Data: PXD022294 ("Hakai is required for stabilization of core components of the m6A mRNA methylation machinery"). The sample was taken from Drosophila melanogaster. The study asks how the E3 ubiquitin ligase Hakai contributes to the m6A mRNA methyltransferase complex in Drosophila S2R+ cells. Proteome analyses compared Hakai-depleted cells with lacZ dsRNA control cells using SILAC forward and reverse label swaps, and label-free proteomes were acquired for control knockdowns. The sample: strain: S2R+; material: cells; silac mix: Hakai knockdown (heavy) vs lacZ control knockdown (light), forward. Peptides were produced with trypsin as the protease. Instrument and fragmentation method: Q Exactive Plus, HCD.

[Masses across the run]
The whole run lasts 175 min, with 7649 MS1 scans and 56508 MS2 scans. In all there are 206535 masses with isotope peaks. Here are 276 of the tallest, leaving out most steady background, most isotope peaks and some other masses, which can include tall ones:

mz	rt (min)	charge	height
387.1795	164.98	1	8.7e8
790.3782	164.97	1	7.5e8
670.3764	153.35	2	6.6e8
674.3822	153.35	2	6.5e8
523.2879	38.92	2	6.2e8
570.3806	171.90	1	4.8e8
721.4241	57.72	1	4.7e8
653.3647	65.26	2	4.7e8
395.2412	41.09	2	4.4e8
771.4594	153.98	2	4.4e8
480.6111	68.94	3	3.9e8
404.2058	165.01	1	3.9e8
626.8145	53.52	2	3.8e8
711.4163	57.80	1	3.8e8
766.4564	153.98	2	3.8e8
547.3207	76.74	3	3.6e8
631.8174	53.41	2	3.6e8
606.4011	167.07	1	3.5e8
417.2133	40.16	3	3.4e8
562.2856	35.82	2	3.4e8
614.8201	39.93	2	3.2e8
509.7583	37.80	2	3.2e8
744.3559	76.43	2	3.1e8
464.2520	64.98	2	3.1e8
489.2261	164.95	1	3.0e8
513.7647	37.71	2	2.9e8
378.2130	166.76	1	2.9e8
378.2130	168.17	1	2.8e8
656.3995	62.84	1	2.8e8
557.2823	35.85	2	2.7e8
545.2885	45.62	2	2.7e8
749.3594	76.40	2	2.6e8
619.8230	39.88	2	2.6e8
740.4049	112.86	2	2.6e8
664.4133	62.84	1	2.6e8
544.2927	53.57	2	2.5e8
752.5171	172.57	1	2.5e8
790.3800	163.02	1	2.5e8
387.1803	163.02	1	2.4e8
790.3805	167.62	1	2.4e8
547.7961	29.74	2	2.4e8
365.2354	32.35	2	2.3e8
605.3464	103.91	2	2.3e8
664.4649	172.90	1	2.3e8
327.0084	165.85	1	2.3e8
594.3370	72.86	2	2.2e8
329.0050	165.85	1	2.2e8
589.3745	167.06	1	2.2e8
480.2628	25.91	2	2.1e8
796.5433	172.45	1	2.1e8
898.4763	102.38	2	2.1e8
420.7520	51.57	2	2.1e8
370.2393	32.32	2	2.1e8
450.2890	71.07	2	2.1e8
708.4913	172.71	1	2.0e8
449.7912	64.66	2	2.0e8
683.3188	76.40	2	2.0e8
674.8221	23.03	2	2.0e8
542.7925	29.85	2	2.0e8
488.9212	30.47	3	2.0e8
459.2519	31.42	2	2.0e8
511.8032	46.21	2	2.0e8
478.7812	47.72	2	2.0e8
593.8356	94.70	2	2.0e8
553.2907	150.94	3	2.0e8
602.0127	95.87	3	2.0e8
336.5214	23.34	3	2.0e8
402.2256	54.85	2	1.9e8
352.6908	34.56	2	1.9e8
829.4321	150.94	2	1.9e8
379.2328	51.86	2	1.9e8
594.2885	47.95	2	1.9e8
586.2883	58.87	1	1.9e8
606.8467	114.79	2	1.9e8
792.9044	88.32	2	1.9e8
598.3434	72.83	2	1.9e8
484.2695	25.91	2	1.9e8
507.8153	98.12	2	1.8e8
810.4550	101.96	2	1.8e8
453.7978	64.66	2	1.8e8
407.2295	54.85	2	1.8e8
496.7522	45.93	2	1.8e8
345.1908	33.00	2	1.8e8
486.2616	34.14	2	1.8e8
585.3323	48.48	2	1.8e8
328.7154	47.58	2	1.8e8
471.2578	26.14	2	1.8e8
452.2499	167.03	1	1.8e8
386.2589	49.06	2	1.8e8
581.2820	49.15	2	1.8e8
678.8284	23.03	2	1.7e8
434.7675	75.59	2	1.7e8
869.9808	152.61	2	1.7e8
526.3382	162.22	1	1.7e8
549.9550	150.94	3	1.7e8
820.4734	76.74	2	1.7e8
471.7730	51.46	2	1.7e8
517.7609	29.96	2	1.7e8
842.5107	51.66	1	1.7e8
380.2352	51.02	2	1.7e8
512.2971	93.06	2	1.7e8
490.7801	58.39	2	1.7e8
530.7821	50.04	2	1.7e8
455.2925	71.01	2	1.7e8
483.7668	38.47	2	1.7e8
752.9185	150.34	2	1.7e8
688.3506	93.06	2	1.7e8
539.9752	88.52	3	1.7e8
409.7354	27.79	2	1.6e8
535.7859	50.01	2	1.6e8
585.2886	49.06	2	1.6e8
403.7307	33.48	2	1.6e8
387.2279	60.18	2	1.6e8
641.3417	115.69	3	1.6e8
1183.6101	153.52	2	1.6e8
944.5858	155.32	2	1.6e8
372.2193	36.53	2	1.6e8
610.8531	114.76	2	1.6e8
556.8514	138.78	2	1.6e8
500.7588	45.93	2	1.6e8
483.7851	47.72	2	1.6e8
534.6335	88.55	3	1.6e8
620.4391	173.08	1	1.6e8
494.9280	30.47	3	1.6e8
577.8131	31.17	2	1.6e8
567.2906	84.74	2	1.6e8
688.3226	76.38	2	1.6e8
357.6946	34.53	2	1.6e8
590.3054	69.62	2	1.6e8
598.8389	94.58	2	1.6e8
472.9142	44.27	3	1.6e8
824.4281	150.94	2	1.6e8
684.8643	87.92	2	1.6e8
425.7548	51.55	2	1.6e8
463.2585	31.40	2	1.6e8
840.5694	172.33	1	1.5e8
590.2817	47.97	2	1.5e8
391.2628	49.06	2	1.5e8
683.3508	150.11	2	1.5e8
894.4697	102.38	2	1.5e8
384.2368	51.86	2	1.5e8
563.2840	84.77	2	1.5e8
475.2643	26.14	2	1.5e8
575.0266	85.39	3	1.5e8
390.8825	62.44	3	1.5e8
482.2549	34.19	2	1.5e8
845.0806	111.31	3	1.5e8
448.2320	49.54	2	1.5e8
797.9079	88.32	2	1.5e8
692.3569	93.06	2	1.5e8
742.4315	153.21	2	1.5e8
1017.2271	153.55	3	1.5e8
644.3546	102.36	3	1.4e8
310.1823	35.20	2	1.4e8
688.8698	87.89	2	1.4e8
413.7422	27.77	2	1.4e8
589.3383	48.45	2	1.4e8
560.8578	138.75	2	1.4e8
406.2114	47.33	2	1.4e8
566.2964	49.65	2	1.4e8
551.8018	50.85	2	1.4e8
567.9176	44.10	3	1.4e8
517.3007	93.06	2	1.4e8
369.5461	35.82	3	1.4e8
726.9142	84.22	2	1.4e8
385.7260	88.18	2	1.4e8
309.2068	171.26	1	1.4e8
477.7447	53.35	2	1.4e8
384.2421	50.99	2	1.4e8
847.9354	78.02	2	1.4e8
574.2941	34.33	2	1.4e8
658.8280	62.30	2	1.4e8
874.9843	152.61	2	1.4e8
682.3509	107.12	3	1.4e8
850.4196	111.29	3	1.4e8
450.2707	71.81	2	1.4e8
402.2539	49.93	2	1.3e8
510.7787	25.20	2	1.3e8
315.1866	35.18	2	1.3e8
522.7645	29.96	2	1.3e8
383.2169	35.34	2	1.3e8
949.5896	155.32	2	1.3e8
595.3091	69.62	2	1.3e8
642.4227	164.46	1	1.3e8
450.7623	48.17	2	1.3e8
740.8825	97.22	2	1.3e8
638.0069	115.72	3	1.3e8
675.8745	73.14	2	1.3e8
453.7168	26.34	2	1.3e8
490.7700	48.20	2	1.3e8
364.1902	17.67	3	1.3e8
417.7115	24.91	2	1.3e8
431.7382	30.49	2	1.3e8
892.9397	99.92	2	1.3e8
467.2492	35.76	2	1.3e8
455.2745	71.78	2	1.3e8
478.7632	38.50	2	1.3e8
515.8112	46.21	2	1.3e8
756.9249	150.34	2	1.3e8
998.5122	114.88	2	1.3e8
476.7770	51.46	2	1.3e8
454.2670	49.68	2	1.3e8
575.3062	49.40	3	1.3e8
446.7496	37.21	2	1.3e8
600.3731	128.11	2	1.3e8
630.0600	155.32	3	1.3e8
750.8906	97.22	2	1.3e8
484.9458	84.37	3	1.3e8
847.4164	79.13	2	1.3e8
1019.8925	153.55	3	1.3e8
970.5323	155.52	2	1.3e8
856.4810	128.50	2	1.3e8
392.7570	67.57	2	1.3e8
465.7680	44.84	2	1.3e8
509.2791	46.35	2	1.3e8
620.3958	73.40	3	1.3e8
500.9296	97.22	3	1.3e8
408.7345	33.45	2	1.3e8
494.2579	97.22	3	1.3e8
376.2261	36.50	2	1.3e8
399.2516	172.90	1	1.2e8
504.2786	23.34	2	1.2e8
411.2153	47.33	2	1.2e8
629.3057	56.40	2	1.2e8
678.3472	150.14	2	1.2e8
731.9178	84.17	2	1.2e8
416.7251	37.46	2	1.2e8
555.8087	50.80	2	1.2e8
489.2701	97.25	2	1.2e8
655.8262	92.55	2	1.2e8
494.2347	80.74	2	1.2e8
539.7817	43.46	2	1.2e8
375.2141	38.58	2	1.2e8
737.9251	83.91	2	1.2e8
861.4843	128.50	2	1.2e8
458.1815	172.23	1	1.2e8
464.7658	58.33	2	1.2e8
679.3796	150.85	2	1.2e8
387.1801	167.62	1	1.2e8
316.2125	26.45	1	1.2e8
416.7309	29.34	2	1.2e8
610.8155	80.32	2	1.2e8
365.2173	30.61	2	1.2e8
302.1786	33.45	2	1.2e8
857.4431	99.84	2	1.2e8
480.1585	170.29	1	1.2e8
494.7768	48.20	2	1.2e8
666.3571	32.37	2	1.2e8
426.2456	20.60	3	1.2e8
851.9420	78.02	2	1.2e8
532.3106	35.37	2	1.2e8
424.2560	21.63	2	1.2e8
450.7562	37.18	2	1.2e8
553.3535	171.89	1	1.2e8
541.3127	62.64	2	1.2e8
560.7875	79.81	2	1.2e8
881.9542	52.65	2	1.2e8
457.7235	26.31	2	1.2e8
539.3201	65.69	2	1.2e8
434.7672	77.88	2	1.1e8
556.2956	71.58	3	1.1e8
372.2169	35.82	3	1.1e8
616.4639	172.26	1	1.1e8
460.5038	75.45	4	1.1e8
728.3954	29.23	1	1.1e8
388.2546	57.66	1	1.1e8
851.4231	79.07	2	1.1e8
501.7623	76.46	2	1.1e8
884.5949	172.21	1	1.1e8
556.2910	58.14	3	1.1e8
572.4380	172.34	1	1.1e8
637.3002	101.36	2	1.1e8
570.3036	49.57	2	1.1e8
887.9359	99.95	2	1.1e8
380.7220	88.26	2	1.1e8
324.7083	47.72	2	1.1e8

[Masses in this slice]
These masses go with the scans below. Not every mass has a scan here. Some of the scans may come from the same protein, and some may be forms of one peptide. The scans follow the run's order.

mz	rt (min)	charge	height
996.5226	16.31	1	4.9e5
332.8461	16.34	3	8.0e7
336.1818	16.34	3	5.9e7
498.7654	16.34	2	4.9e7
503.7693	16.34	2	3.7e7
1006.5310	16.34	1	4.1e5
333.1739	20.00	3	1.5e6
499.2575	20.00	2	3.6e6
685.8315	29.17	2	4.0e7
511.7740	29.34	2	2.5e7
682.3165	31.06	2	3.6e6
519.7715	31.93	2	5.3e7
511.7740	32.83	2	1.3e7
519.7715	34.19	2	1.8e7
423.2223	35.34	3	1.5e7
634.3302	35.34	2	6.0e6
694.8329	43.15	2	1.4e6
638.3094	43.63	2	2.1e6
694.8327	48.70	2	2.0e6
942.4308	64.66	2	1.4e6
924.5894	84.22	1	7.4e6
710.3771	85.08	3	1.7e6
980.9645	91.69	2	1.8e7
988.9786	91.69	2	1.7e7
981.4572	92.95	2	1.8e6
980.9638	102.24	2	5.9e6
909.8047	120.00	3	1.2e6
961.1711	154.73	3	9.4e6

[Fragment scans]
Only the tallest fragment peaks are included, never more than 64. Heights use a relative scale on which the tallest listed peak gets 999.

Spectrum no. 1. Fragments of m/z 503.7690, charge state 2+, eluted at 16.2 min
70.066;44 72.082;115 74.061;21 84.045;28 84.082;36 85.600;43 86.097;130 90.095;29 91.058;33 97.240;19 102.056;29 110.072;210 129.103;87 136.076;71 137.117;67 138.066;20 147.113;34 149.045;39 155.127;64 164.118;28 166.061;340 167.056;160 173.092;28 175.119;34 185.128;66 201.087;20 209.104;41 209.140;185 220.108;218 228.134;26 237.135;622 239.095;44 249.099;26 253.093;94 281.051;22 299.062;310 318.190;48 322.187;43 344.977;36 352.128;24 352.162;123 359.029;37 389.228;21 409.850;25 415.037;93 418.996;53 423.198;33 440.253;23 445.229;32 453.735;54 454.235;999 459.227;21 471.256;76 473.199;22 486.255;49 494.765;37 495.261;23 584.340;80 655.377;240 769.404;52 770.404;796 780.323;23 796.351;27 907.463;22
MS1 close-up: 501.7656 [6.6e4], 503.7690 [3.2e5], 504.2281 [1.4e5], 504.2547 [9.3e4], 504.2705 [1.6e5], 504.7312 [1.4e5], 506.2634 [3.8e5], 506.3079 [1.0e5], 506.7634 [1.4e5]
Potential peptides: {"VHDALNATR[+10.0083]": "very high"}
Fragment ions: y1 (185.128); y4 (471.256); y5 (584.340); y6 (655.377); y7 (770.404); y8 (907.463); y8^2+ (454.235); b2 (237.135); b3 (352.162); b4 (423.198); y8-H2O^2+ (445.229); a2 (209.140); parent-H2O^2+ (494.765); parent-NH3^2+ (495.261); internal-AT (173.092); internal-LN (228.134); internal-HD (253.093); Imm-V (72.082); Imm-T (74.061); Imm-L/I (86.097); Imm-H (110.072)

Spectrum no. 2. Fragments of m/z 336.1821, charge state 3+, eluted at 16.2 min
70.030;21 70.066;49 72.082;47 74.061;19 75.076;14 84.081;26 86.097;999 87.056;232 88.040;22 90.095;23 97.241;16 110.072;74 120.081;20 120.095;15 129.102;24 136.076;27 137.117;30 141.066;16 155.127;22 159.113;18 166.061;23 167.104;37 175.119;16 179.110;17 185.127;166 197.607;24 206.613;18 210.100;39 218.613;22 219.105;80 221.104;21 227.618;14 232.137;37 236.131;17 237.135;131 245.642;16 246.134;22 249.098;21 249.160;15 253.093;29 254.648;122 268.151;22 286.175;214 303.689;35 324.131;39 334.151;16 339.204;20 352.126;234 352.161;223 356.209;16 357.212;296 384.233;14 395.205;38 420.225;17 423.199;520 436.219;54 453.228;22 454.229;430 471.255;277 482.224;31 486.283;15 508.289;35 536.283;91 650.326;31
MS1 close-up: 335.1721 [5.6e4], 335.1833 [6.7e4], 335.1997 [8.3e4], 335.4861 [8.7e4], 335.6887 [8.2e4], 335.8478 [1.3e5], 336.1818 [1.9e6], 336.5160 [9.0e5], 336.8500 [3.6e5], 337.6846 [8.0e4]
Same neutral mass as scan 1, at another charge and at about the same time. Recurring here: that scan's b2, b3, b4, y1 and y4.
Potential peptides: {"VHDALNATR[+10.0083]": "very high"}
Fragment ions: y1 (185.127); y2 (286.175); y3 (357.212); y3^2+ (179.110); y4 (471.255); y4^2+ (236.131); b2 (237.135); b3 (352.161); b4 (423.199); b5 (536.283); b6 (650.326); y3-H2O (339.204); y4-NH3^2+ (227.618); b3-H2O (334.151); a4 (395.205); a5 (508.289); internal-HD (253.093); internal-HDA (324.131); Imm-V (72.082); Imm-T (74.061); Imm-L/I (86.097); Imm-N (87.056); Imm-D (88.040); Imm-H (110.072)

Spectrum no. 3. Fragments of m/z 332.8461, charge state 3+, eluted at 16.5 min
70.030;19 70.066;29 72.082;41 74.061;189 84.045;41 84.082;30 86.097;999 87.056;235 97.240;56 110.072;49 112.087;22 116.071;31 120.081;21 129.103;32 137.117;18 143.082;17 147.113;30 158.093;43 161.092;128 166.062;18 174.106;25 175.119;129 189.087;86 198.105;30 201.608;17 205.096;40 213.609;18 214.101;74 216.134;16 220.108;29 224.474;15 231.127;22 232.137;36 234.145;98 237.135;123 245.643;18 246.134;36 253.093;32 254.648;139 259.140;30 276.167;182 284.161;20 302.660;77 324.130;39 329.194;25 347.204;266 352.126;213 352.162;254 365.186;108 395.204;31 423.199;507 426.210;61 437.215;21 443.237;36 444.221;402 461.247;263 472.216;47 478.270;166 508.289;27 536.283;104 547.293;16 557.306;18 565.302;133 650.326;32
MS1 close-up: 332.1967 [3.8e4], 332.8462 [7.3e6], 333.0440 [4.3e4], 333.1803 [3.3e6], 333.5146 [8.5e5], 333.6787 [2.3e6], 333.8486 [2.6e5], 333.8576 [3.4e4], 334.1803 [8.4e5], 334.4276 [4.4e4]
Relative to scan 1, the neutral mass is about 10.01 Da lighter. Shared peaks include that scan's b2, b3 and b4. Shifted by that mass: that scan's y1 to 175.119, y4 to 461.247.
Potential peptides: {"VHDALNATR": "very high"}
Fragment ions: y1 (175.119); y2 (276.167); y3 (347.204); y3^2+ (174.106); y4 (461.247); y4^2+ (231.127); b2 (237.135); b3 (352.162); b4 (423.199); b5 (536.283); b6 (650.326); y1-NH3 (158.093); y2-NH3 (259.140); y3-H2O (329.194); y4-H2O (443.237); y4-NH3 (444.221); y5-NH3 (557.306); a4 (395.204); a5 (508.289); internal-HD (253.093); internal-HDA (324.130); internal-HDAL (437.215); Imm-V (72.082); Imm-T (74.061); Imm-L/I (86.097); Imm-N (87.056); Imm-H (110.072); Imm-R-NH3 (112.087)

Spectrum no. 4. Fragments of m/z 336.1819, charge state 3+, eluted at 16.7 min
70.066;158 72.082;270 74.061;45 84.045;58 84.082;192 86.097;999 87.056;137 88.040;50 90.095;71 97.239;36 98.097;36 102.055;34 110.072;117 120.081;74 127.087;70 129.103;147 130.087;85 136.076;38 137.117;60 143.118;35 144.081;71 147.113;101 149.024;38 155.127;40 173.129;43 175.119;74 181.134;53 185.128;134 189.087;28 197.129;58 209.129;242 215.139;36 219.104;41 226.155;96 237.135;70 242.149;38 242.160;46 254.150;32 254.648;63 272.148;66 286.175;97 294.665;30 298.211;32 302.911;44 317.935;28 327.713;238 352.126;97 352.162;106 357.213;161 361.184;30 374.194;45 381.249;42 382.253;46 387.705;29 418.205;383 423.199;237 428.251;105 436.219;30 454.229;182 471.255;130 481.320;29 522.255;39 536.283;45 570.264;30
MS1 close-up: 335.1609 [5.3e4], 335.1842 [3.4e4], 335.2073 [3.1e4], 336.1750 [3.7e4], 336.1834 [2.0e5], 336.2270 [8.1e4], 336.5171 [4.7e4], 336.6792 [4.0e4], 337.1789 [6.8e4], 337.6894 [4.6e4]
The same neutral mass as scan 1, in a different charge state. The peaks in common include that scan's b2, b3, b4, y1 and y4.
Potential peptides: {"VHDALNATR[+10.0083]": "very high"}
Fragment ions: y1 (185.128); y2 (286.175); y3 (357.213); y4 (471.255); b2 (237.135); b3 (352.162); b4 (423.199); b5 (536.283); b7^2+ (361.184); Imm-V (72.082); Imm-T (74.061); Imm-L/I (86.097); Imm-N (87.056); Imm-D (88.040); Imm-H (110.072)

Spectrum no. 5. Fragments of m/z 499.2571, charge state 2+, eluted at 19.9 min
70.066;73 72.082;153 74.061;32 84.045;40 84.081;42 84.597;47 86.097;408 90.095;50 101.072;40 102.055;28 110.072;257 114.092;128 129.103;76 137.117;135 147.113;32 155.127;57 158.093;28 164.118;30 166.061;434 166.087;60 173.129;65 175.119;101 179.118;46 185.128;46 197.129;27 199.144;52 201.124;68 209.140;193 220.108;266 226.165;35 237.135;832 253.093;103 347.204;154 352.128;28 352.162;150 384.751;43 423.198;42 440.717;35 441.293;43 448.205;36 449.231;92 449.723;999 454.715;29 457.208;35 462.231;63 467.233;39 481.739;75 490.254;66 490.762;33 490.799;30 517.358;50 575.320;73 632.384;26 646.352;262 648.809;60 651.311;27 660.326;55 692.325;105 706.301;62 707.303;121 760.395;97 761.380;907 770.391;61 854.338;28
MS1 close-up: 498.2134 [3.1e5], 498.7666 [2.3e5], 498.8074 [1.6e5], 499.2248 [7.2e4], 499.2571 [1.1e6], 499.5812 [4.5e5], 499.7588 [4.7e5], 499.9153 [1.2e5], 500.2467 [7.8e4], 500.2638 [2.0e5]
Relative to scan 3, the neutral mass is about 0.98 Da heavier. Shared peaks include scan 3's b2, b3, b4, y1 and y3. Moved by the same mass: that scan's b6 to 651.311, y4 to 462.231.
Potential peptides: {"VHDALN[+0.9840]ATR": "very high"}
Fragment ions: y1 (175.119); y3 (347.204); y4 (462.231); y5 (575.320); y6 (646.352); y7 (761.380); y8^2+ (449.723); b2 (237.135); b3 (352.162); b4 (423.198); b6 (651.311); y1-NH3 (158.093); y8-H2O^2+ (440.717); a2 (209.140); parent-H2O^2+ (490.254); internal-AL (185.128); internal-HD (253.093); Imm-V (72.082); Imm-T (74.061); Imm-L/I (86.097); Imm-H (110.072)

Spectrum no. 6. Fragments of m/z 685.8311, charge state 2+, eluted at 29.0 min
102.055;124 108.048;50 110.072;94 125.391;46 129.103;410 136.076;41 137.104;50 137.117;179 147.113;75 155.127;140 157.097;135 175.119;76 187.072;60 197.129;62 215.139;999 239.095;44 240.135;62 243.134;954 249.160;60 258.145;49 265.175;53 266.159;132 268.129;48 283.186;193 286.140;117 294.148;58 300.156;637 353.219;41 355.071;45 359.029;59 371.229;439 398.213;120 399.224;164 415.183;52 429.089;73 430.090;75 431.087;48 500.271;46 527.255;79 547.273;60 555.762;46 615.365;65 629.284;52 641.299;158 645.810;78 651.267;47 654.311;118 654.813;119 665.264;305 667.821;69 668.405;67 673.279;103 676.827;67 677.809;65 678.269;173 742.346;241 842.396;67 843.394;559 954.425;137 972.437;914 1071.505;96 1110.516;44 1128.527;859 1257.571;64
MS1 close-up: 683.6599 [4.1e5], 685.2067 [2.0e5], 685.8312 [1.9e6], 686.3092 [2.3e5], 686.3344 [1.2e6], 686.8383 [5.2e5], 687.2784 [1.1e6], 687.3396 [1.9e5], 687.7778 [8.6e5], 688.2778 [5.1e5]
Potential peptides: {"LEGVETTNEDQK[+8.0142]": "very high"}
Fragment ions: y1 (155.127); y2 (283.186); y3 (398.213); y4 (527.255); y5 (641.299); y6 (742.346); y7 (843.394); y8 (972.437); y9 (1071.505); y10 (1128.527); y11 (1257.571); y11^2+ (629.284); b2 (243.134); b3 (300.156); b4 (399.224); y1-H2O (137.117); y2-H2O (265.175); y2-NH3 (266.159); y8-H2O (954.425); y10-H2O (1110.516); y10-H2O^2+ (555.762); a2 (215.139); a4 (371.229); parent-H2O^2+ (676.827); internal-GV-CO (129.103); internal-GV (157.097); internal-EG (187.072); internal-EGV-H2O (268.129); internal-EGV (286.140); internal-EGVE (415.183); Imm-E (102.055)

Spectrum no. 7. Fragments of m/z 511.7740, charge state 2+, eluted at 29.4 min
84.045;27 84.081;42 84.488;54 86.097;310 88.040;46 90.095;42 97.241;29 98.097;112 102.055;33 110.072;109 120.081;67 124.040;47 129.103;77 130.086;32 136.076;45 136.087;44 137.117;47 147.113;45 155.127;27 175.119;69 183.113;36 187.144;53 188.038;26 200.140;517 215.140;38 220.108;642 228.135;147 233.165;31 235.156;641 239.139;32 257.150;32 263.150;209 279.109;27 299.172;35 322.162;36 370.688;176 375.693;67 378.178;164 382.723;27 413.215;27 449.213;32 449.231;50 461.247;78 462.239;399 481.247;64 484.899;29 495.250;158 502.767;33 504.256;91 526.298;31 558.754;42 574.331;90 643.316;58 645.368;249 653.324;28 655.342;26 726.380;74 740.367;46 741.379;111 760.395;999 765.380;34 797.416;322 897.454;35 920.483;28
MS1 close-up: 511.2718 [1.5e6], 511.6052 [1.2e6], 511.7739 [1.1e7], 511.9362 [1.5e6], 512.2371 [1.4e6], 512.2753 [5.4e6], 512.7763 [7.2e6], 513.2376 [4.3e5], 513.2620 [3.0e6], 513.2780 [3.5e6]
Relative to scan 3, this peptide measures about 26.02 Da heavier. The peaks in common include scan 3's y1 and y4. Moved by the same mass: scan 3's b2 to 263.150, b3 to 378.178, b4 to 449.213.
Potential peptides: {"[+26.0157]-VHDALNATR": "high"}
Fragment ions: y1 (175.119); y4 (461.247); y5 (574.331); y6 (645.368); y7 (760.395); y8 (897.454); y8^2+ (449.231); b2 (263.150); b3 (378.178); b4 (449.213); a1 (98.097); a2 (235.156); parent-H2O^2+ (502.767); internal-LN-CO (200.140); internal-LN (228.135); internal-ALN (299.172); Imm-L/I (86.097); Imm-D (88.040); Imm-H (110.072)

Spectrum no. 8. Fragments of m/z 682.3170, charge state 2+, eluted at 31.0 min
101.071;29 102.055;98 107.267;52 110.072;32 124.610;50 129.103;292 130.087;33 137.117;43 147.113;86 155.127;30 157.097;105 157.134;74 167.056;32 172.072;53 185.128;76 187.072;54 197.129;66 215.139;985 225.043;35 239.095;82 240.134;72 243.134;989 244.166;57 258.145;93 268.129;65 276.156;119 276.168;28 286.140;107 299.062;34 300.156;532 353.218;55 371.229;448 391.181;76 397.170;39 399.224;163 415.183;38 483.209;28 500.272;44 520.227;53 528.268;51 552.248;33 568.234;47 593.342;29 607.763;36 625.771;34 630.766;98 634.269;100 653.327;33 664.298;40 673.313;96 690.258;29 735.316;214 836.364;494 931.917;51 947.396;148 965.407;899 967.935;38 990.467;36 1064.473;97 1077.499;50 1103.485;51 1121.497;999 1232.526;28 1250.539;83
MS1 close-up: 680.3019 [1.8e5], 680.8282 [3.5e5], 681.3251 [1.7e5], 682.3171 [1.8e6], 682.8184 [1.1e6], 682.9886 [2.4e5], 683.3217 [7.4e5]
Relative to scan 6, the neutral mass is about 7.03 Da lighter. Recurring here: that scan's b2, b3 and b4. Moved by the same mass: scan 6's y2 to 276.156, y3 to 391.181, y4 to 520.227, y5 to 634.269, y6 to 735.316.
Potential peptides: {"LEGVETTNEDQ[+0.9840]K": "very high"}
Fragment ions: y1 (147.113); y2 (276.156); y3 (391.181); y4 (520.227); y5 (634.269); y6 (735.316); y7 (836.364); y8 (965.407); y8^2+ (483.209); y9 (1064.473); y10 (1121.497); y11 (1250.539); y11^2+ (625.771); b2 (243.134); b3 (300.156); b4 (399.224); b5 (528.268); y1-H2O (129.103); y1-NH3 (130.087); y2-H2O (258.145); y8-H2O (947.396); y10-H2O (1103.485); y10-H2O^2+ (552.248); y11-H2O (1232.526); a2 (215.139); a4 (371.229); a5 (500.272); parent-H2O^2+ (673.313); internal-GV (157.097); internal-EG (187.072); internal-EGV-H2O (268.129); internal-EGV (286.140); internal-EGVE (415.183); Imm-E (102.055)

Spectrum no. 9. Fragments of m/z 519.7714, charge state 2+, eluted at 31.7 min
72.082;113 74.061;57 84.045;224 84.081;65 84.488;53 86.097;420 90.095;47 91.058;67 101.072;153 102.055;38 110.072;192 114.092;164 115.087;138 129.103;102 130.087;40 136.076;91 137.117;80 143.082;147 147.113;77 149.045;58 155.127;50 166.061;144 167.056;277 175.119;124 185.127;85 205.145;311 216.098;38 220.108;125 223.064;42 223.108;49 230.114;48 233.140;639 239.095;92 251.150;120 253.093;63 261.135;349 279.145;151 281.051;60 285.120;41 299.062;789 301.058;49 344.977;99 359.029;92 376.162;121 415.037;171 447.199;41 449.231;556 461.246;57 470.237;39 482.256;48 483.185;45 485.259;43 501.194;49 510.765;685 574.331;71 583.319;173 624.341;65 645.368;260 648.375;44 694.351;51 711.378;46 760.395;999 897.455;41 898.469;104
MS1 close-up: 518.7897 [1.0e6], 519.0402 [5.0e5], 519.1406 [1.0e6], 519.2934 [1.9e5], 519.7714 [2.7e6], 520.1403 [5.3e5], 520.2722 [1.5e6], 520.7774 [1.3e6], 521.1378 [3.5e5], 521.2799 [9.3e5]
Compared with scan 3, this peptide measures about 42.01 Da heavier. Shared peaks include scan 3's y1 and y4. Moved by the same mass: that scan's b2 to 279.145.
Potential peptides: {"[+42.0106]-VHDALNATR": "moderate"}
Fragment ions: y1 (175.119); y4 (461.246); y5 (574.331); y6 (645.368); y7 (760.395); y8 (897.455); y8^2+ (449.231); b2 (279.145); b2-H2O (261.135); b3-H2O (376.162); b4-H2O (447.199); a1 (114.092); a2 (251.150); parent-H2O^2+ (510.765); internal-AL (185.127); internal-HD (253.093); Imm-V (72.082); Imm-T (74.061); Imm-L/I (86.097); Imm-H (110.072)

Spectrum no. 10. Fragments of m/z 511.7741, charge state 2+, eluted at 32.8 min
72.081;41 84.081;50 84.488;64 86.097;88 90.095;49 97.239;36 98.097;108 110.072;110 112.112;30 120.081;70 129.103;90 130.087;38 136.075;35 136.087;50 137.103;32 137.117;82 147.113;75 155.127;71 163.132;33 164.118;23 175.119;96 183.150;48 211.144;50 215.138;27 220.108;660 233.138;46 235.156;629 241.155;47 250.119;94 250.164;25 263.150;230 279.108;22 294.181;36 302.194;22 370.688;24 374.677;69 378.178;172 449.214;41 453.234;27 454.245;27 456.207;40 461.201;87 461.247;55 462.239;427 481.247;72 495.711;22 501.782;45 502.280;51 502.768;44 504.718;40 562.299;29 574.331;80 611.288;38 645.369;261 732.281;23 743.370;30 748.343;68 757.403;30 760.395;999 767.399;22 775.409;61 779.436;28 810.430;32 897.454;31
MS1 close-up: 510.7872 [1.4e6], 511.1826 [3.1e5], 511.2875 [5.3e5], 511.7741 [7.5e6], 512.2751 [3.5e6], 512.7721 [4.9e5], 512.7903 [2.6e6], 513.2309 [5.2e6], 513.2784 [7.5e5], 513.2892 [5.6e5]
The same precursor as scan 7, but 3 min later. Recurring here: that scan's b3, b4, y1, y4, y5, y6, y7 and y8.
Potential peptides: {"[+26.0157]-VHDALNATR": "moderate"}
Fragment ions: y1 (175.119); y4 (461.247); y5 (574.331); y6 (645.369); y7 (760.395); y8 (897.454); b2 (263.150); b3 (378.178); b4 (449.214); b5 (562.299); y7-NH3 (743.370); a1 (98.097); a2 (235.156); parent-H2O^2+ (502.768); Imm-V (72.081); Imm-L/I (86.097); Imm-H (110.072)

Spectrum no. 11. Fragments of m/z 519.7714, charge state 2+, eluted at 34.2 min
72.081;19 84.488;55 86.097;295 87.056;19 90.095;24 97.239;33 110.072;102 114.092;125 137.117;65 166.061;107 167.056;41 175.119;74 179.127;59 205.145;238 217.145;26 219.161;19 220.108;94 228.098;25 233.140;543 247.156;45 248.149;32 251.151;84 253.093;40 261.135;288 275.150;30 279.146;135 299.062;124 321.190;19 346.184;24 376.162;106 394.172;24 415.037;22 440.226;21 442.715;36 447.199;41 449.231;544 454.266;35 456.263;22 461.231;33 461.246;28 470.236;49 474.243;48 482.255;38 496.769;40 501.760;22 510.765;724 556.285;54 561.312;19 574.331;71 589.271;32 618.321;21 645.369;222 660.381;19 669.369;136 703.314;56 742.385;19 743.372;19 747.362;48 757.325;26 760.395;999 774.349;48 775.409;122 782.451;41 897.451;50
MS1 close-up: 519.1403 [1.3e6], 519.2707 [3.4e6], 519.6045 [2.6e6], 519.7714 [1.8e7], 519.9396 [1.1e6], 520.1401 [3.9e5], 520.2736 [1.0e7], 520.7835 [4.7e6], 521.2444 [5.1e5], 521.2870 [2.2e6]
Against scan 3, this peptide measures about 42.01 Da heavier. Recurring here: scan 3's y1 and y4. Moved by the same mass: that scan's b2 to 279.146, b3 to 394.172.
Potential peptides: {"[+42.0106]-VHDALNATR": "moderate"}
Fragment ions: y1 (175.119); y4 (461.246); y5 (574.331); y6 (645.369); y7 (760.395); y8 (897.451); y8^2+ (449.231); b2 (279.146); b3 (394.172); y7-H2O (742.385); y7-NH3 (743.372); y8-H2O^2+ (440.226); b2-H2O (261.135); b3-H2O (376.162); b4-H2O (447.199); a1 (114.092); a2 (251.151); parent-H2O^2+ (510.765); internal-HD (253.093); Imm-V (72.081); Imm-L/I (86.097); Imm-N (87.056); Imm-H (110.072)

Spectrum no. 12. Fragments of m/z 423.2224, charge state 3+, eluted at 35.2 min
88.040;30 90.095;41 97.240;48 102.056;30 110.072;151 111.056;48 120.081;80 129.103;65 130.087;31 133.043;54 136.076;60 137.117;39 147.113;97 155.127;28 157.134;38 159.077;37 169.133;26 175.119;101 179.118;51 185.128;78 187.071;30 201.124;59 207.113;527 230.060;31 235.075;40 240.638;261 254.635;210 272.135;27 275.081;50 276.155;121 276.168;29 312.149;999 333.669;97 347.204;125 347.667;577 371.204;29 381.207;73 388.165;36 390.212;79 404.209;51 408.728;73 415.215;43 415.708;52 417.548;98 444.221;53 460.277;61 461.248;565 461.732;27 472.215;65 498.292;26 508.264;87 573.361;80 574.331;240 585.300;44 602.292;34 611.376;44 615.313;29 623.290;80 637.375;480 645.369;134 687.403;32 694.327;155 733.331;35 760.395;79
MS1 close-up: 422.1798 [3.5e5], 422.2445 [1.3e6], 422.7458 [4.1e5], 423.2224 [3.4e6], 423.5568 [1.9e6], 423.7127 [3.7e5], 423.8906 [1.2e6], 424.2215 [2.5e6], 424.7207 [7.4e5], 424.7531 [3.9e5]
Against scan 3, this peptide measures about 271.13 Da heavier. The peaks in common include that scan's y1, y2, y3 and y4. Moved by the same mass: scan 3's b2 to 508.264 (b4 here), b3 to 623.290 (b5 here), b4 to 694.327 (b6 here).
Potential peptides: {"DRVHDALNATR": "very high"}
Fragment ions: y1 (175.119); y2 (276.168); y3 (347.204); y4 (461.248); y5 (574.331); y6 (645.369); y7 (760.395); b2 (272.135); b3 (371.204); b4 (508.264); b4^2+ (254.635); b5 (623.290); b5^2+ (312.149); b6 (694.327); b6^2+ (347.667); b7^2+ (404.209); y4-NH3 (444.221); a1 (88.040); parent-NH3^3+ (417.548); internal-AL-CO (157.134); internal-DA-CO (159.077); internal-AL (185.128); internal-DA (187.071); Imm-H (110.072)

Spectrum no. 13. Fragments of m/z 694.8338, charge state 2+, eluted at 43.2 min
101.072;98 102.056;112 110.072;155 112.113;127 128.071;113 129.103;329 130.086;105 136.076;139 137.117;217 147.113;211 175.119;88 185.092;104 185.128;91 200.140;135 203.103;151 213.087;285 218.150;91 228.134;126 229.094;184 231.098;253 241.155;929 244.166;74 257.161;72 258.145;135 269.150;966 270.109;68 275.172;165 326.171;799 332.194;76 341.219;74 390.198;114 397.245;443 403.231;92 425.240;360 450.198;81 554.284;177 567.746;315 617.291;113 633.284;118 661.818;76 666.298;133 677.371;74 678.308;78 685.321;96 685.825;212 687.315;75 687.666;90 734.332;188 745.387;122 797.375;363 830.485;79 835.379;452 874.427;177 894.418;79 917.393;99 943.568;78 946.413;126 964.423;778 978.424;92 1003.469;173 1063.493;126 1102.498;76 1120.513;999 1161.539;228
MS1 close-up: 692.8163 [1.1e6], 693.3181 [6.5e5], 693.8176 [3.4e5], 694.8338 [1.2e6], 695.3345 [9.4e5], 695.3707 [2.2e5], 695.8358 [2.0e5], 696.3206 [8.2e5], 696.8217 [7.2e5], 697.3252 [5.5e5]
Potential peptides: {"[+26.0157]-LEGVETTNEDQK": "high"}
Fragment ions: y1 (147.113); y2 (275.172); y3 (390.198); y5 (633.284); y6 (734.332); y7 (835.379); y8 (964.423); y9 (1063.493); y10 (1120.513); b2 (269.150); b3 (326.171); b4 (425.240); b5 (554.284); y1-H2O (129.103); y1-NH3 (130.086); y2-H2O (257.161); y2-NH3 (258.145); y8-H2O (946.413); y10-H2O (1102.498); a1 (112.113); a2 (241.155); a4 (397.245); parent-H2O^2+ (685.825); internal-TT-H2O (185.092); internal-TT (203.103); internal-ET-H2O (213.087); internal-ET (231.098); Imm-Q (101.072); Imm-E (102.056)

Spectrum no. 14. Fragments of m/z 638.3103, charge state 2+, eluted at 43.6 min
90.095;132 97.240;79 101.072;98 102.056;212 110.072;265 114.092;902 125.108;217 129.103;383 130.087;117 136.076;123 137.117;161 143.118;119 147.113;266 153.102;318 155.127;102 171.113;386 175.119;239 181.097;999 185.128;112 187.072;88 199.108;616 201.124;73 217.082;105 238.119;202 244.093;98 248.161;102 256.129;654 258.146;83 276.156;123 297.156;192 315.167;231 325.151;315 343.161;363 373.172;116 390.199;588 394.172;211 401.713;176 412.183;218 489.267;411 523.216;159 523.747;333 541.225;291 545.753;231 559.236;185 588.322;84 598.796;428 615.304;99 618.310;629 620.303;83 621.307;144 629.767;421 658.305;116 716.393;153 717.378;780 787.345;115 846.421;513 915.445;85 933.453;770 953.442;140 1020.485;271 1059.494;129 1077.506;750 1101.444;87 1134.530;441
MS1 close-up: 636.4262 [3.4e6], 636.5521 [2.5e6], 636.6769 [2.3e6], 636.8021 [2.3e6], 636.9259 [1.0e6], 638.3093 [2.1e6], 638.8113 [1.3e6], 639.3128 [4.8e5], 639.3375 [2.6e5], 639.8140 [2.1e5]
Potential peptides: {"[+42.0106]-VGGSSEVEVNEK": "high"}
Fragment ions: y1 (147.113); y2 (276.156); y3 (390.199); y4 (489.267); y5 (618.310); y6 (717.378); y7 (846.421); y8 (933.453); y9 (1020.485); y10 (1077.506); y11 (1134.530); b2 (199.108); b3 (256.129); b4 (343.161); b6 (559.236); b7 (658.305); b8 (787.345); y1-H2O (129.103); y1-NH3 (130.087); y2-H2O (258.146); y3-NH3 (373.172); y8-H2O (915.445); y10-H2O (1059.494); b2-H2O (181.097); b3-H2O (238.119); b4-H2O (325.151); b5-H2O (412.183); b6-H2O (541.225); a1 (114.092); a2 (171.113); a4 (315.167); internal-SE (217.082); internal-NE (244.093); Imm-E (102.056)

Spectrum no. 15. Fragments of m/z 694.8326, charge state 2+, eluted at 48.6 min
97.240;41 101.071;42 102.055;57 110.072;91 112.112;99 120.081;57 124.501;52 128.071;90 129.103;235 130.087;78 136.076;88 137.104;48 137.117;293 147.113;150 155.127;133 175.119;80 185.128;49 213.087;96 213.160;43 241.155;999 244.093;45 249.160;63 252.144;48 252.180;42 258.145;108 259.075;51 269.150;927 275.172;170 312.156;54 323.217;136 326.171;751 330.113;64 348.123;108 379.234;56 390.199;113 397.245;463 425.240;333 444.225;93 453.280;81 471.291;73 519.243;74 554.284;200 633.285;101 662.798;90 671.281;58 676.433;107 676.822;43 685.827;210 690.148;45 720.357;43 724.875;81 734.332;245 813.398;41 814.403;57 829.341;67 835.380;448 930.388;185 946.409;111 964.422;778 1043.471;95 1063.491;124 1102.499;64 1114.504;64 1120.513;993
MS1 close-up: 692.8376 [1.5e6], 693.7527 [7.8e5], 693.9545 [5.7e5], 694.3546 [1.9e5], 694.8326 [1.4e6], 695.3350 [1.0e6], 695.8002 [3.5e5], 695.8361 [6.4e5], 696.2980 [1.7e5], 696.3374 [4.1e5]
The same precursor as scan 13, but 5 min later. The peaks in common include scan 13's y2, y3, y5, y6, y7, y8, y9 and y10.
Potential peptides: {"[+26.0157]-LEGVETTNEDQK": "high"}
Fragment ions: y1 (147.113); y2 (275.172); y3 (390.199); y4 (519.243); y5 (633.285); y6 (734.332); y7 (835.380); y8 (964.422); y9 (1063.491); y10 (1120.513); b2 (269.150); b3 (326.171); b4 (425.240); b5 (554.284); y1-H2O (129.103); y1-NH3 (130.087); y2-NH3 (258.145); y8-H2O (946.409); y10-H2O (1102.499); a1 (112.112); a2 (241.155); a4 (397.245); parent-H2O^2+ (685.827); internal-NE (244.093); Imm-Q (101.071); Imm-E (102.055)

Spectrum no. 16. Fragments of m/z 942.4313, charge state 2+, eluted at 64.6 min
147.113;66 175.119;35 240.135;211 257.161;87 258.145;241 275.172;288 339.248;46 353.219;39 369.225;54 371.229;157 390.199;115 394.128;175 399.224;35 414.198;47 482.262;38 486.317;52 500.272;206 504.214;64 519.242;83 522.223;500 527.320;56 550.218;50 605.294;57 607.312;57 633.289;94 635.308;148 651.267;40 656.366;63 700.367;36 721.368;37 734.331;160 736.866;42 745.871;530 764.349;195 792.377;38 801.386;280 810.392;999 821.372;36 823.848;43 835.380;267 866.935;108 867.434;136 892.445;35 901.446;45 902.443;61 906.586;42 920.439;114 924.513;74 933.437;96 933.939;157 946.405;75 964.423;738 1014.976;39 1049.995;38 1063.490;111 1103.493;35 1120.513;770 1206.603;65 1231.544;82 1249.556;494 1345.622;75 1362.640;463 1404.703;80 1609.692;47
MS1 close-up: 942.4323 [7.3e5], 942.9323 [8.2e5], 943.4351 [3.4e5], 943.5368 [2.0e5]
Relative to scan 13, the neutral mass is about 495.19 Da heavier. The peaks in common include scan 13's y2, y3, y5, y6, y7, y8, y9 and y10. Moved by the same mass: that scan's b2 to 764.349 (b6 here), b3 to 821.372 (b7 here), b4 to 920.439 (b8 here).
Potential peptides: {"C[+47.9847]IEKLEGVETTNEDQK": "high"}
Fragment ions: y1 (147.113); y2 (275.172); y3 (390.199); y4 (519.242); y5 (633.289); y6 (734.331); y7 (835.380); y8 (964.423); y9 (1063.490); y10 (1120.513); y11 (1249.556); y12 (1362.640); y13^2+ (745.871); y14^2+ (810.392); y15^2+ (866.935); b3 (394.128); b4 (522.223); b5 (635.308); b6 (764.349); b7 (821.372); b8 (920.439); b14 (1609.692); y2-H2O (257.161); y2-NH3 (258.145); y8-H2O (946.405); y10-NH3 (1103.493); y11-H2O (1231.544); y12-NH3 (1345.622); y13-H2O^2+ (736.866); y14-H2O^2+ (801.386); b4-H2O (504.214); a5 (607.312); a8 (892.445); internal-IEK-H2O (353.219); internal-IEK (371.229); internal-LEGV (399.224); internal-EKLE (500.272); y15^2+ isotope (867.434)

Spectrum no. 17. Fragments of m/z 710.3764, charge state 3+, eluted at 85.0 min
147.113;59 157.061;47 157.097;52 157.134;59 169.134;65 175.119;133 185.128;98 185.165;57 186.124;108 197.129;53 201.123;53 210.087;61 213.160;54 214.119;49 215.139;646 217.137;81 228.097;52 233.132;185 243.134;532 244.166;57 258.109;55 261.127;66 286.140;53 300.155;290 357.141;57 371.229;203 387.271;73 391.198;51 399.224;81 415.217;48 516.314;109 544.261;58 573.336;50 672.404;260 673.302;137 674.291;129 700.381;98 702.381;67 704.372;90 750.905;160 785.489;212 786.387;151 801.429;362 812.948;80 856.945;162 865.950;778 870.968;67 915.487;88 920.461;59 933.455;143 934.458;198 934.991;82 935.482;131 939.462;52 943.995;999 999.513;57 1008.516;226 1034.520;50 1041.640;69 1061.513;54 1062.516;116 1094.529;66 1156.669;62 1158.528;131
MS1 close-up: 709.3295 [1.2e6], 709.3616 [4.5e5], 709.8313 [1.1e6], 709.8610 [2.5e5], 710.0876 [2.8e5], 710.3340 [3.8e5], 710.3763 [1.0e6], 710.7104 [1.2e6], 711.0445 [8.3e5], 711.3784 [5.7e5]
Against scan 6, the neutral mass is about 758.46 Da heavier. The peaks in common include scan 6's b2, b3 and b4. Moved by the same mass, divided by the ion's charge: scan 6's y2 to 1041.640 (y9 here), y3 to 1156.669 (y10 here), y11^2+ to 1008.516 (y18^2+ here).
Potential peptides: {"LEGVETTNEDQKLGVEIVR": "very high"}
Fragment ions: y1 (175.119); y3 (387.271); y4 (516.314); y6 (672.404); y7 (785.489); y9 (1041.640); y10 (1156.669); y12^2+ (700.381); y13^2+ (750.905); y14^2+ (801.429); y15^2+ (865.950); y16^2+ (915.487); y17^2+ (943.995); y18^2+ (1008.516); b2 (243.134); b3 (300.155); b4 (399.224); y15-H2O^2+ (856.945); y17-H2O^2+ (934.991); y17-NH3^2+ (935.482); y18-H2O^2+ (999.513); a2 (215.139); a4 (371.229); parent-H2O^3+ (704.372); internal-GV (157.097); internal-IV-CO (185.165); internal-IV (213.160); internal-EGV (286.140)

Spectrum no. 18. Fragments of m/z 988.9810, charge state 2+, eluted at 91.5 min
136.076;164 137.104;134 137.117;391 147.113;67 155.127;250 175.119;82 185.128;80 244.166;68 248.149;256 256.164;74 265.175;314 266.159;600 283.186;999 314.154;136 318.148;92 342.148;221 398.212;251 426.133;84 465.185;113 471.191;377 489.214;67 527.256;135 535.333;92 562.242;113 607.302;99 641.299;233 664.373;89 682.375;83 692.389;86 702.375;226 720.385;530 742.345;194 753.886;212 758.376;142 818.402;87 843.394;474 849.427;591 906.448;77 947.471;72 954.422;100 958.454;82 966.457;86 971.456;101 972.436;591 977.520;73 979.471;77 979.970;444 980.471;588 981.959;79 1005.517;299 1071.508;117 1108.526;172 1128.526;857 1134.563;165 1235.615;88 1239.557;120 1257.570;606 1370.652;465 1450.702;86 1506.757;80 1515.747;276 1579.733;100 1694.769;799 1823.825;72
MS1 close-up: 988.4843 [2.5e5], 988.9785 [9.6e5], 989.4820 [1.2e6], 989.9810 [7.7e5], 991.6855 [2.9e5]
Compared with scan 6, the neutral mass is about 606.30 Da heavier. Shared peaks include that scan's y4, y5, y6, y7, y8, y9, y10 and y11. Moved by the same mass: that scan's b2 to 849.427 (b6 here), b3 to 906.448 (b7 here), b4 to 1005.517 (b8 here).
Potential peptides: {"C[+125.0477]IEK[+8.0142]LEGVETTNEDQK[+8.0142]": "very high"}
Fragment ions: y1 (155.127); y2 (283.186); y3 (398.212); y4 (527.256); y5 (641.299); y6 (742.345); y7 (843.394); y8 (972.436); y9 (1071.508); y10 (1128.526); y11 (1257.570); y12 (1370.652); y13 (1506.757); y13^2+ (753.886); y14^2+ (818.402); b2 (342.148); b3 (471.191); b4 (607.302); b5 (720.385); b6 (849.427); b7 (906.448); b8 (1005.517); b9 (1134.563); b10 (1235.615); b12 (1450.702); b13 (1579.733); b14 (1694.769); y1-H2O (137.117); y2-H2O (265.175); y2-NH3 (266.159); y8-H2O (954.422); y11-H2O (1239.557); b5-H2O (702.375); a2 (314.154); a5 (692.389); a8 (977.520); parent-H2O^2+ (979.970); parent-NH3^2+ (980.471)

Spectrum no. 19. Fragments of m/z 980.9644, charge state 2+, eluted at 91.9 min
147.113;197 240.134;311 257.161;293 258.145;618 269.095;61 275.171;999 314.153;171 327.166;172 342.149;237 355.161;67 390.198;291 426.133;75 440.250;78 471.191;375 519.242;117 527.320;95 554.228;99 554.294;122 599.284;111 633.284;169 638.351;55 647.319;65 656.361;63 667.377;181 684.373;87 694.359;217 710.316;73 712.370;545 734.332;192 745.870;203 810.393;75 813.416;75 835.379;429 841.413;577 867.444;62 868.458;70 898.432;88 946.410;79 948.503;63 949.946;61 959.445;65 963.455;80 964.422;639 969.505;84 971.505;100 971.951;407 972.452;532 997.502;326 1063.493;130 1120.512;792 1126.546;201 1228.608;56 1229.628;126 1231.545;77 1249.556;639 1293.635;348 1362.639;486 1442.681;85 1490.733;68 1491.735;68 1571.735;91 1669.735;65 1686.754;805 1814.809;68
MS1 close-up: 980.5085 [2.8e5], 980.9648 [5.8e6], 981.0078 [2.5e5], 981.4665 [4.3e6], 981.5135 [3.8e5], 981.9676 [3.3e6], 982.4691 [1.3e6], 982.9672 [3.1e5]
Against scan 18, the neutral mass is about 16.03 Da lighter. The peaks in common include scan 18's b2 and b3. Moved by the same mass, divided by the ion's charge: that scan's y13 to 1490.733, y13^2+ to 745.870, y14^2+ to 810.393.
Potential peptides: {"C[+125.0477]IEKLEGVETTNEDQK": "very high"}
Fragment ions: y1 (147.113); y2 (275.171); y3 (390.198); y4 (519.242); y5 (633.284); y6 (734.332); y7 (835.379); y8 (964.422); y9 (1063.493); y10 (1120.512); y11 (1249.556); y12 (1362.639); y13 (1490.733); y13^2+ (745.870); y14^2+ (810.393); b2 (342.149); b3 (471.191); b4 (599.284); b5 (712.370); b6 (841.413); b7 (898.432); b8 (997.502); b9 (1126.546); b12 (1442.681); b13 (1571.735); b14 (1686.754); b15 (1814.809); y2-H2O (257.161); y2-NH3 (258.145); y8-H2O (946.410); y11-H2O (1231.545); b5-H2O (694.359); b14-NH3 (1669.735); a2 (314.153); a5 (684.373); a6 (813.416); a8 (969.505); parent-H2O^2+ (971.951); parent-NH3^2+ (972.452); y13 isotope (1491.735)

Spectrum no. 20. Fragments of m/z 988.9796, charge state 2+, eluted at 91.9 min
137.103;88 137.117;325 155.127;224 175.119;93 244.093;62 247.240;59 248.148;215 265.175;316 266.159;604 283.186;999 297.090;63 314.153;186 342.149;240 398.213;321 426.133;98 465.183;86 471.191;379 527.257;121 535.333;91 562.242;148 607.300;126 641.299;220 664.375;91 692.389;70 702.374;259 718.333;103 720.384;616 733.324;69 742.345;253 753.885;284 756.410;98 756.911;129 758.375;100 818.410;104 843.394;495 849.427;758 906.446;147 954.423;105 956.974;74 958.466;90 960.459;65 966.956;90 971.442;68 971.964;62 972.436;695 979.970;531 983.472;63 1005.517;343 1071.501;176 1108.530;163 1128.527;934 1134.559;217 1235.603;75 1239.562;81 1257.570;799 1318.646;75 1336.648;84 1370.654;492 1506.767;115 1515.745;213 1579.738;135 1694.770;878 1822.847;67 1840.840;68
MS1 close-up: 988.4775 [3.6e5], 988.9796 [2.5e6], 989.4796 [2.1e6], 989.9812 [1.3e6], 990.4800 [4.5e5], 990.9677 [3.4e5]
The same precursor as scan 18 and at about the same time. Recurring here: scan 18's y8, y9, y10, y11, y12, y13, y13^2+ and y14^2+.
Potential peptides: {"C[+125.0477]IEK[+8.0142]LEGVETTNEDQK[+8.0142]": "very high"}
Fragment ions: y1 (155.127); y2 (283.186); y3 (398.213); y4 (527.257); y5 (641.299); y6 (742.345); y7 (843.394); y8 (972.436); y9 (1071.501); y10 (1128.527); y11 (1257.570); y12 (1370.654); y13 (1506.767); y13^2+ (753.885); y14^2+ (818.410); b2 (342.149); b3 (471.191); b4 (607.300); b5 (720.384); b6 (849.427); b7 (906.446); b8 (1005.517); b9 (1134.559); b10 (1235.603); b11 (1336.648); b13 (1579.738); b14 (1694.770); y1-H2O (137.117); y2-H2O (265.175); y2-NH3 (266.159); y8-H2O (954.423); y11-H2O (1239.562); b5-H2O (702.374); b11-H2O (1318.646); a2 (314.153); a5 (692.389); parent-H2O^2+ (979.970); internal-NE (244.093)

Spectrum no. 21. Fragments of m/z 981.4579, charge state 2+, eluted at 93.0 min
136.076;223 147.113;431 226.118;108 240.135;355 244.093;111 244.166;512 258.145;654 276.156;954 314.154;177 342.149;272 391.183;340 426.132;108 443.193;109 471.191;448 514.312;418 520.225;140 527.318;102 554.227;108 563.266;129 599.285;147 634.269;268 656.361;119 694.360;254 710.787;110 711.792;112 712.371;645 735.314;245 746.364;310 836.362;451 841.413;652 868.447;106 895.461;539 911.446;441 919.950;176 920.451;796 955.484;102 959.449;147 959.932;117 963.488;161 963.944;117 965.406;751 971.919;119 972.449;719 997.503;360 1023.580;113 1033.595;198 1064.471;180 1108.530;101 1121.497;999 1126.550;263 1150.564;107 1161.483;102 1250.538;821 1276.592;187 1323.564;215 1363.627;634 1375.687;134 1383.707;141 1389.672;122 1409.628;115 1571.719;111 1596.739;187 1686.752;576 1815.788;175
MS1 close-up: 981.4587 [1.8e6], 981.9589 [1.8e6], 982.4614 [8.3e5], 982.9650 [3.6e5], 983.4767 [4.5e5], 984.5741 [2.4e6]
Relative to scan 19, this peptide measures about 0.99 Da heavier. The peaks in common include that scan's b4, b5, b6, b8, b9, b13, b14 and y1. Shifted by that mass: scan 19's b15 to 1815.788, y2 to 276.156, y3 to 391.183, y4 to 520.225, y5 to 634.269.
Potential peptides: {"C[+125.0477]IEKLEGVETTNEDQ[+0.9840]K": "very high"}
Fragment ions: y1 (147.113); y2 (276.156); y3 (391.183); y4 (520.225); y5 (634.269); y6 (735.314); y7 (836.362); y8 (965.406); y9 (1064.471); y10 (1121.497); y11 (1250.538); y12 (1363.627); y13^2+ (746.364); b2 (342.149); b3 (471.191); b4 (599.285); b5 (712.371); b6 (841.413); b8 (997.503); b9 (1126.550); b13 (1571.719); b14 (1686.752); b15 (1815.788); y2-H2O (258.145); b5-H2O (694.360); b9-H2O (1108.530); a2 (314.154); a3 (443.193); parent-H2O^2+ (972.449); internal-NE (244.093)

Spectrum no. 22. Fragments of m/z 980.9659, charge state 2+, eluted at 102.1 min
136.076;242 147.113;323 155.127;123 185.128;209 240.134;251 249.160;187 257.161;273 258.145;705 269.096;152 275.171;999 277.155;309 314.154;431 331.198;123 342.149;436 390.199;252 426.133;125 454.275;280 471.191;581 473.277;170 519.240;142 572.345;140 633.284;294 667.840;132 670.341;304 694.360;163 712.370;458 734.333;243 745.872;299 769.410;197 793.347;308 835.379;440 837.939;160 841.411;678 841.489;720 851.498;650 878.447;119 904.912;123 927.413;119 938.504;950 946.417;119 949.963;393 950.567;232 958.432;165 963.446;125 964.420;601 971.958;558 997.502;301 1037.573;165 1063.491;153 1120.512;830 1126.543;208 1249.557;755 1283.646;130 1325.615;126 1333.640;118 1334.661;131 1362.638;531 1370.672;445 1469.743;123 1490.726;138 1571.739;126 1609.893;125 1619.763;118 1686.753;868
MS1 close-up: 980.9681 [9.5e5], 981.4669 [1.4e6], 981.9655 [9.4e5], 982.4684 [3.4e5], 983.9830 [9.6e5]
Same precursor as scan 19, but 10 min later. Recurring here: scan 19's y7, y8, y9, y10, y11, y12, y13 and y13^2+.
Potential peptides: {"C[+125.0477]IEKLEGVETTNEDQK": "very high"}
Fragment ions: y1 (147.113); y2 (275.171); y3 (390.199); y4 (519.240); y5 (633.284); y6 (734.333); y7 (835.379); y8 (964.420); y9 (1063.491); y10 (1120.512); y11 (1249.557); y12 (1362.638); y13 (1490.726); y13^2+ (745.872); y14 (1619.763); b2 (342.149); b3 (471.191); b5 (712.370); b6 (841.411); b8 (997.502); b9 (1126.543); b13 (1571.739); b14 (1686.753); y2-H2O (257.161); y2-NH3 (258.145); y8-H2O (946.417); b5-H2O (694.360); a2 (314.154); parent-H2O^2+ (971.958)

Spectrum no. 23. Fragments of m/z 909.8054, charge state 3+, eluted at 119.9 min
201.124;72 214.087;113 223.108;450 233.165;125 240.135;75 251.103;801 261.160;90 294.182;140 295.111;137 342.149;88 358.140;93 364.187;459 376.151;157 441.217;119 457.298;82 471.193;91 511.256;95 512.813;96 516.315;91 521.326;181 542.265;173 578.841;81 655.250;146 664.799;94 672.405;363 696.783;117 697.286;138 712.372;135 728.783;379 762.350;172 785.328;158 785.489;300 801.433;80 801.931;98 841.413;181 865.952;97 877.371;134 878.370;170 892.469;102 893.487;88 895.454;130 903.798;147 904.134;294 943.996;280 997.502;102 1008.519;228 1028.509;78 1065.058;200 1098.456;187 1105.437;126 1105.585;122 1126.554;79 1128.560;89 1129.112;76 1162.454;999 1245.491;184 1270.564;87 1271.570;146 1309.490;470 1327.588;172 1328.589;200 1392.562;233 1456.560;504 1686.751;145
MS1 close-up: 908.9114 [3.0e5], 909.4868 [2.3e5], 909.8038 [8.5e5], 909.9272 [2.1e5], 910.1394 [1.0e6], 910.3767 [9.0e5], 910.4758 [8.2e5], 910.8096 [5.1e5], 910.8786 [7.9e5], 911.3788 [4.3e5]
Relative to scan 17, the neutral mass is about 598.29 Da heavier. The peaks in common include scan 17's y4, y6, y7, y14^2+, y15^2+, y17^2+ and y18^2+. Moved by the same mass: scan 17's b2 to 841.413 (b6 here), b4 to 997.502 (b8 here).
Potential peptides: {"C[+125.0477]IEKLEGVETTNEDQKLGVEIVR": "very high"}
Fragment ions: y4 (516.315); y6 (672.405); y7 (785.489); y8^2+ (457.298); y9^2+ (521.326); y10^2+ (578.841); y14^2+ (801.433); y15^2+ (865.952); y17^2+ (943.996); y18^2+ (1008.519); y19^2+ (1065.058); y20^2+ (1129.112); b2 (342.149); b3 (471.193); b5 (712.372); b6 (841.413); b8 (997.502); b9 (1126.554); b14 (1686.751); b17^2+ (1028.509); y9-NH3^2+ (512.813); parent-H2O^3+ (903.798); parent-NH3^3+ (904.134); y14^2+ isotope (801.931)
Probably co-isolated: SYIFM[+15.9949]GC[+125.0477]DGYTM[+15.9949]FK (2+), giving b2 (251.103); y2 (294.182); b3 (364.187); y3 (441.217); b4 (511.256); y4 (542.265); y6 (762.350); y8 (1105.437); y9 (1162.454); y10 (1309.490); y11 (1456.560)

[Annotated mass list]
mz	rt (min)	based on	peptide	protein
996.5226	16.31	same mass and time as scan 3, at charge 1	VHDALNATR	Hsp60A
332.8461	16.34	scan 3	VHDALNATR	Hsp60A
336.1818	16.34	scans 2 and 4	VHDALNATR[+10.0083]	Hsp60A
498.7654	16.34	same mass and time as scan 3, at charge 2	VHDALNATR	Hsp60A
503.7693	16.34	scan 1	VHDALNATR[+10.0083]	Hsp60A
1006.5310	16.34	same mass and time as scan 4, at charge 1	VHDALNATR[+10.0083]	Hsp60A
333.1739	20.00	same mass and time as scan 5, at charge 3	VHDALN[+0.9840]ATR	Hsp60A
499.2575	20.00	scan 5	VHDALN[+0.9840]ATR	Hsp60A
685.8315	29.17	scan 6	LEGVETTNEDQK[+8.0142]	Hsp60A
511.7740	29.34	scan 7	[+26.0157]-VHDALNATR	Hsp60A
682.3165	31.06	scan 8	LEGVETTNEDQ[+0.9840]K	Hsp60A
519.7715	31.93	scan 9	[+42.0106]-VHDALNATR (uncertain)	Hsp60A, if the peptide is right
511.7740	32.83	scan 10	[+26.0157]-VHDALNATR (uncertain)	Hsp60A, if the peptide is right
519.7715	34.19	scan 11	[+42.0106]-VHDALNATR (uncertain)	Hsp60A, if the peptide is right
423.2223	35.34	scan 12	DRVHDALNATR	Hsp60A
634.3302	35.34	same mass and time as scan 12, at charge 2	DRVHDALNATR	Hsp60A
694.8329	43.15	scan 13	[+26.0157]-LEGVETTNEDQK	Hsp60A
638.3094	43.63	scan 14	[+42.0106]-VGGSSEVEVNEK	Hsp60A
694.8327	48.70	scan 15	[+26.0157]-LEGVETTNEDQK	Hsp60A
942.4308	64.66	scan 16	C[+47.9847]IEKLEGVETTNEDQK	Hsp60A
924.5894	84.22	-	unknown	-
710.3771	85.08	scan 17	LEGVETTNEDQKLGVEIVR	Hsp60A
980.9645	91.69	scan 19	C[+125.0477]IEKLEGVETTNEDQK	Hsp60A
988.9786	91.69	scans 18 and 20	C[+125.0477]IEK[+8.0142]LEGVETTNEDQK[+8.0142]	Hsp60A
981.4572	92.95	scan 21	C[+125.0477]IEKLEGVETTNEDQ[+0.9840]K	Hsp60A
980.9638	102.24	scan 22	C[+125.0477]IEKLEGVETTNEDQK	Hsp60A
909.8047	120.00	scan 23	C[+125.0477]IEKLEGVETTNEDQKLGVEIVR	Hsp60A
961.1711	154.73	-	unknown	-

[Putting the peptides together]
- Scans 1, 2, 3, 4, 5, 6, 7, 8, 12, 13, 14, 15, 16, 17, 18, 19, 20, 21, 22 and 23: 7 peptides of Heat shock protein 60A (Hsp60A, O02649). These scans cover residues 402-413, 415-425 and 443-465 of its 573 residues. Scans 9, 10 and 11 may belong here too.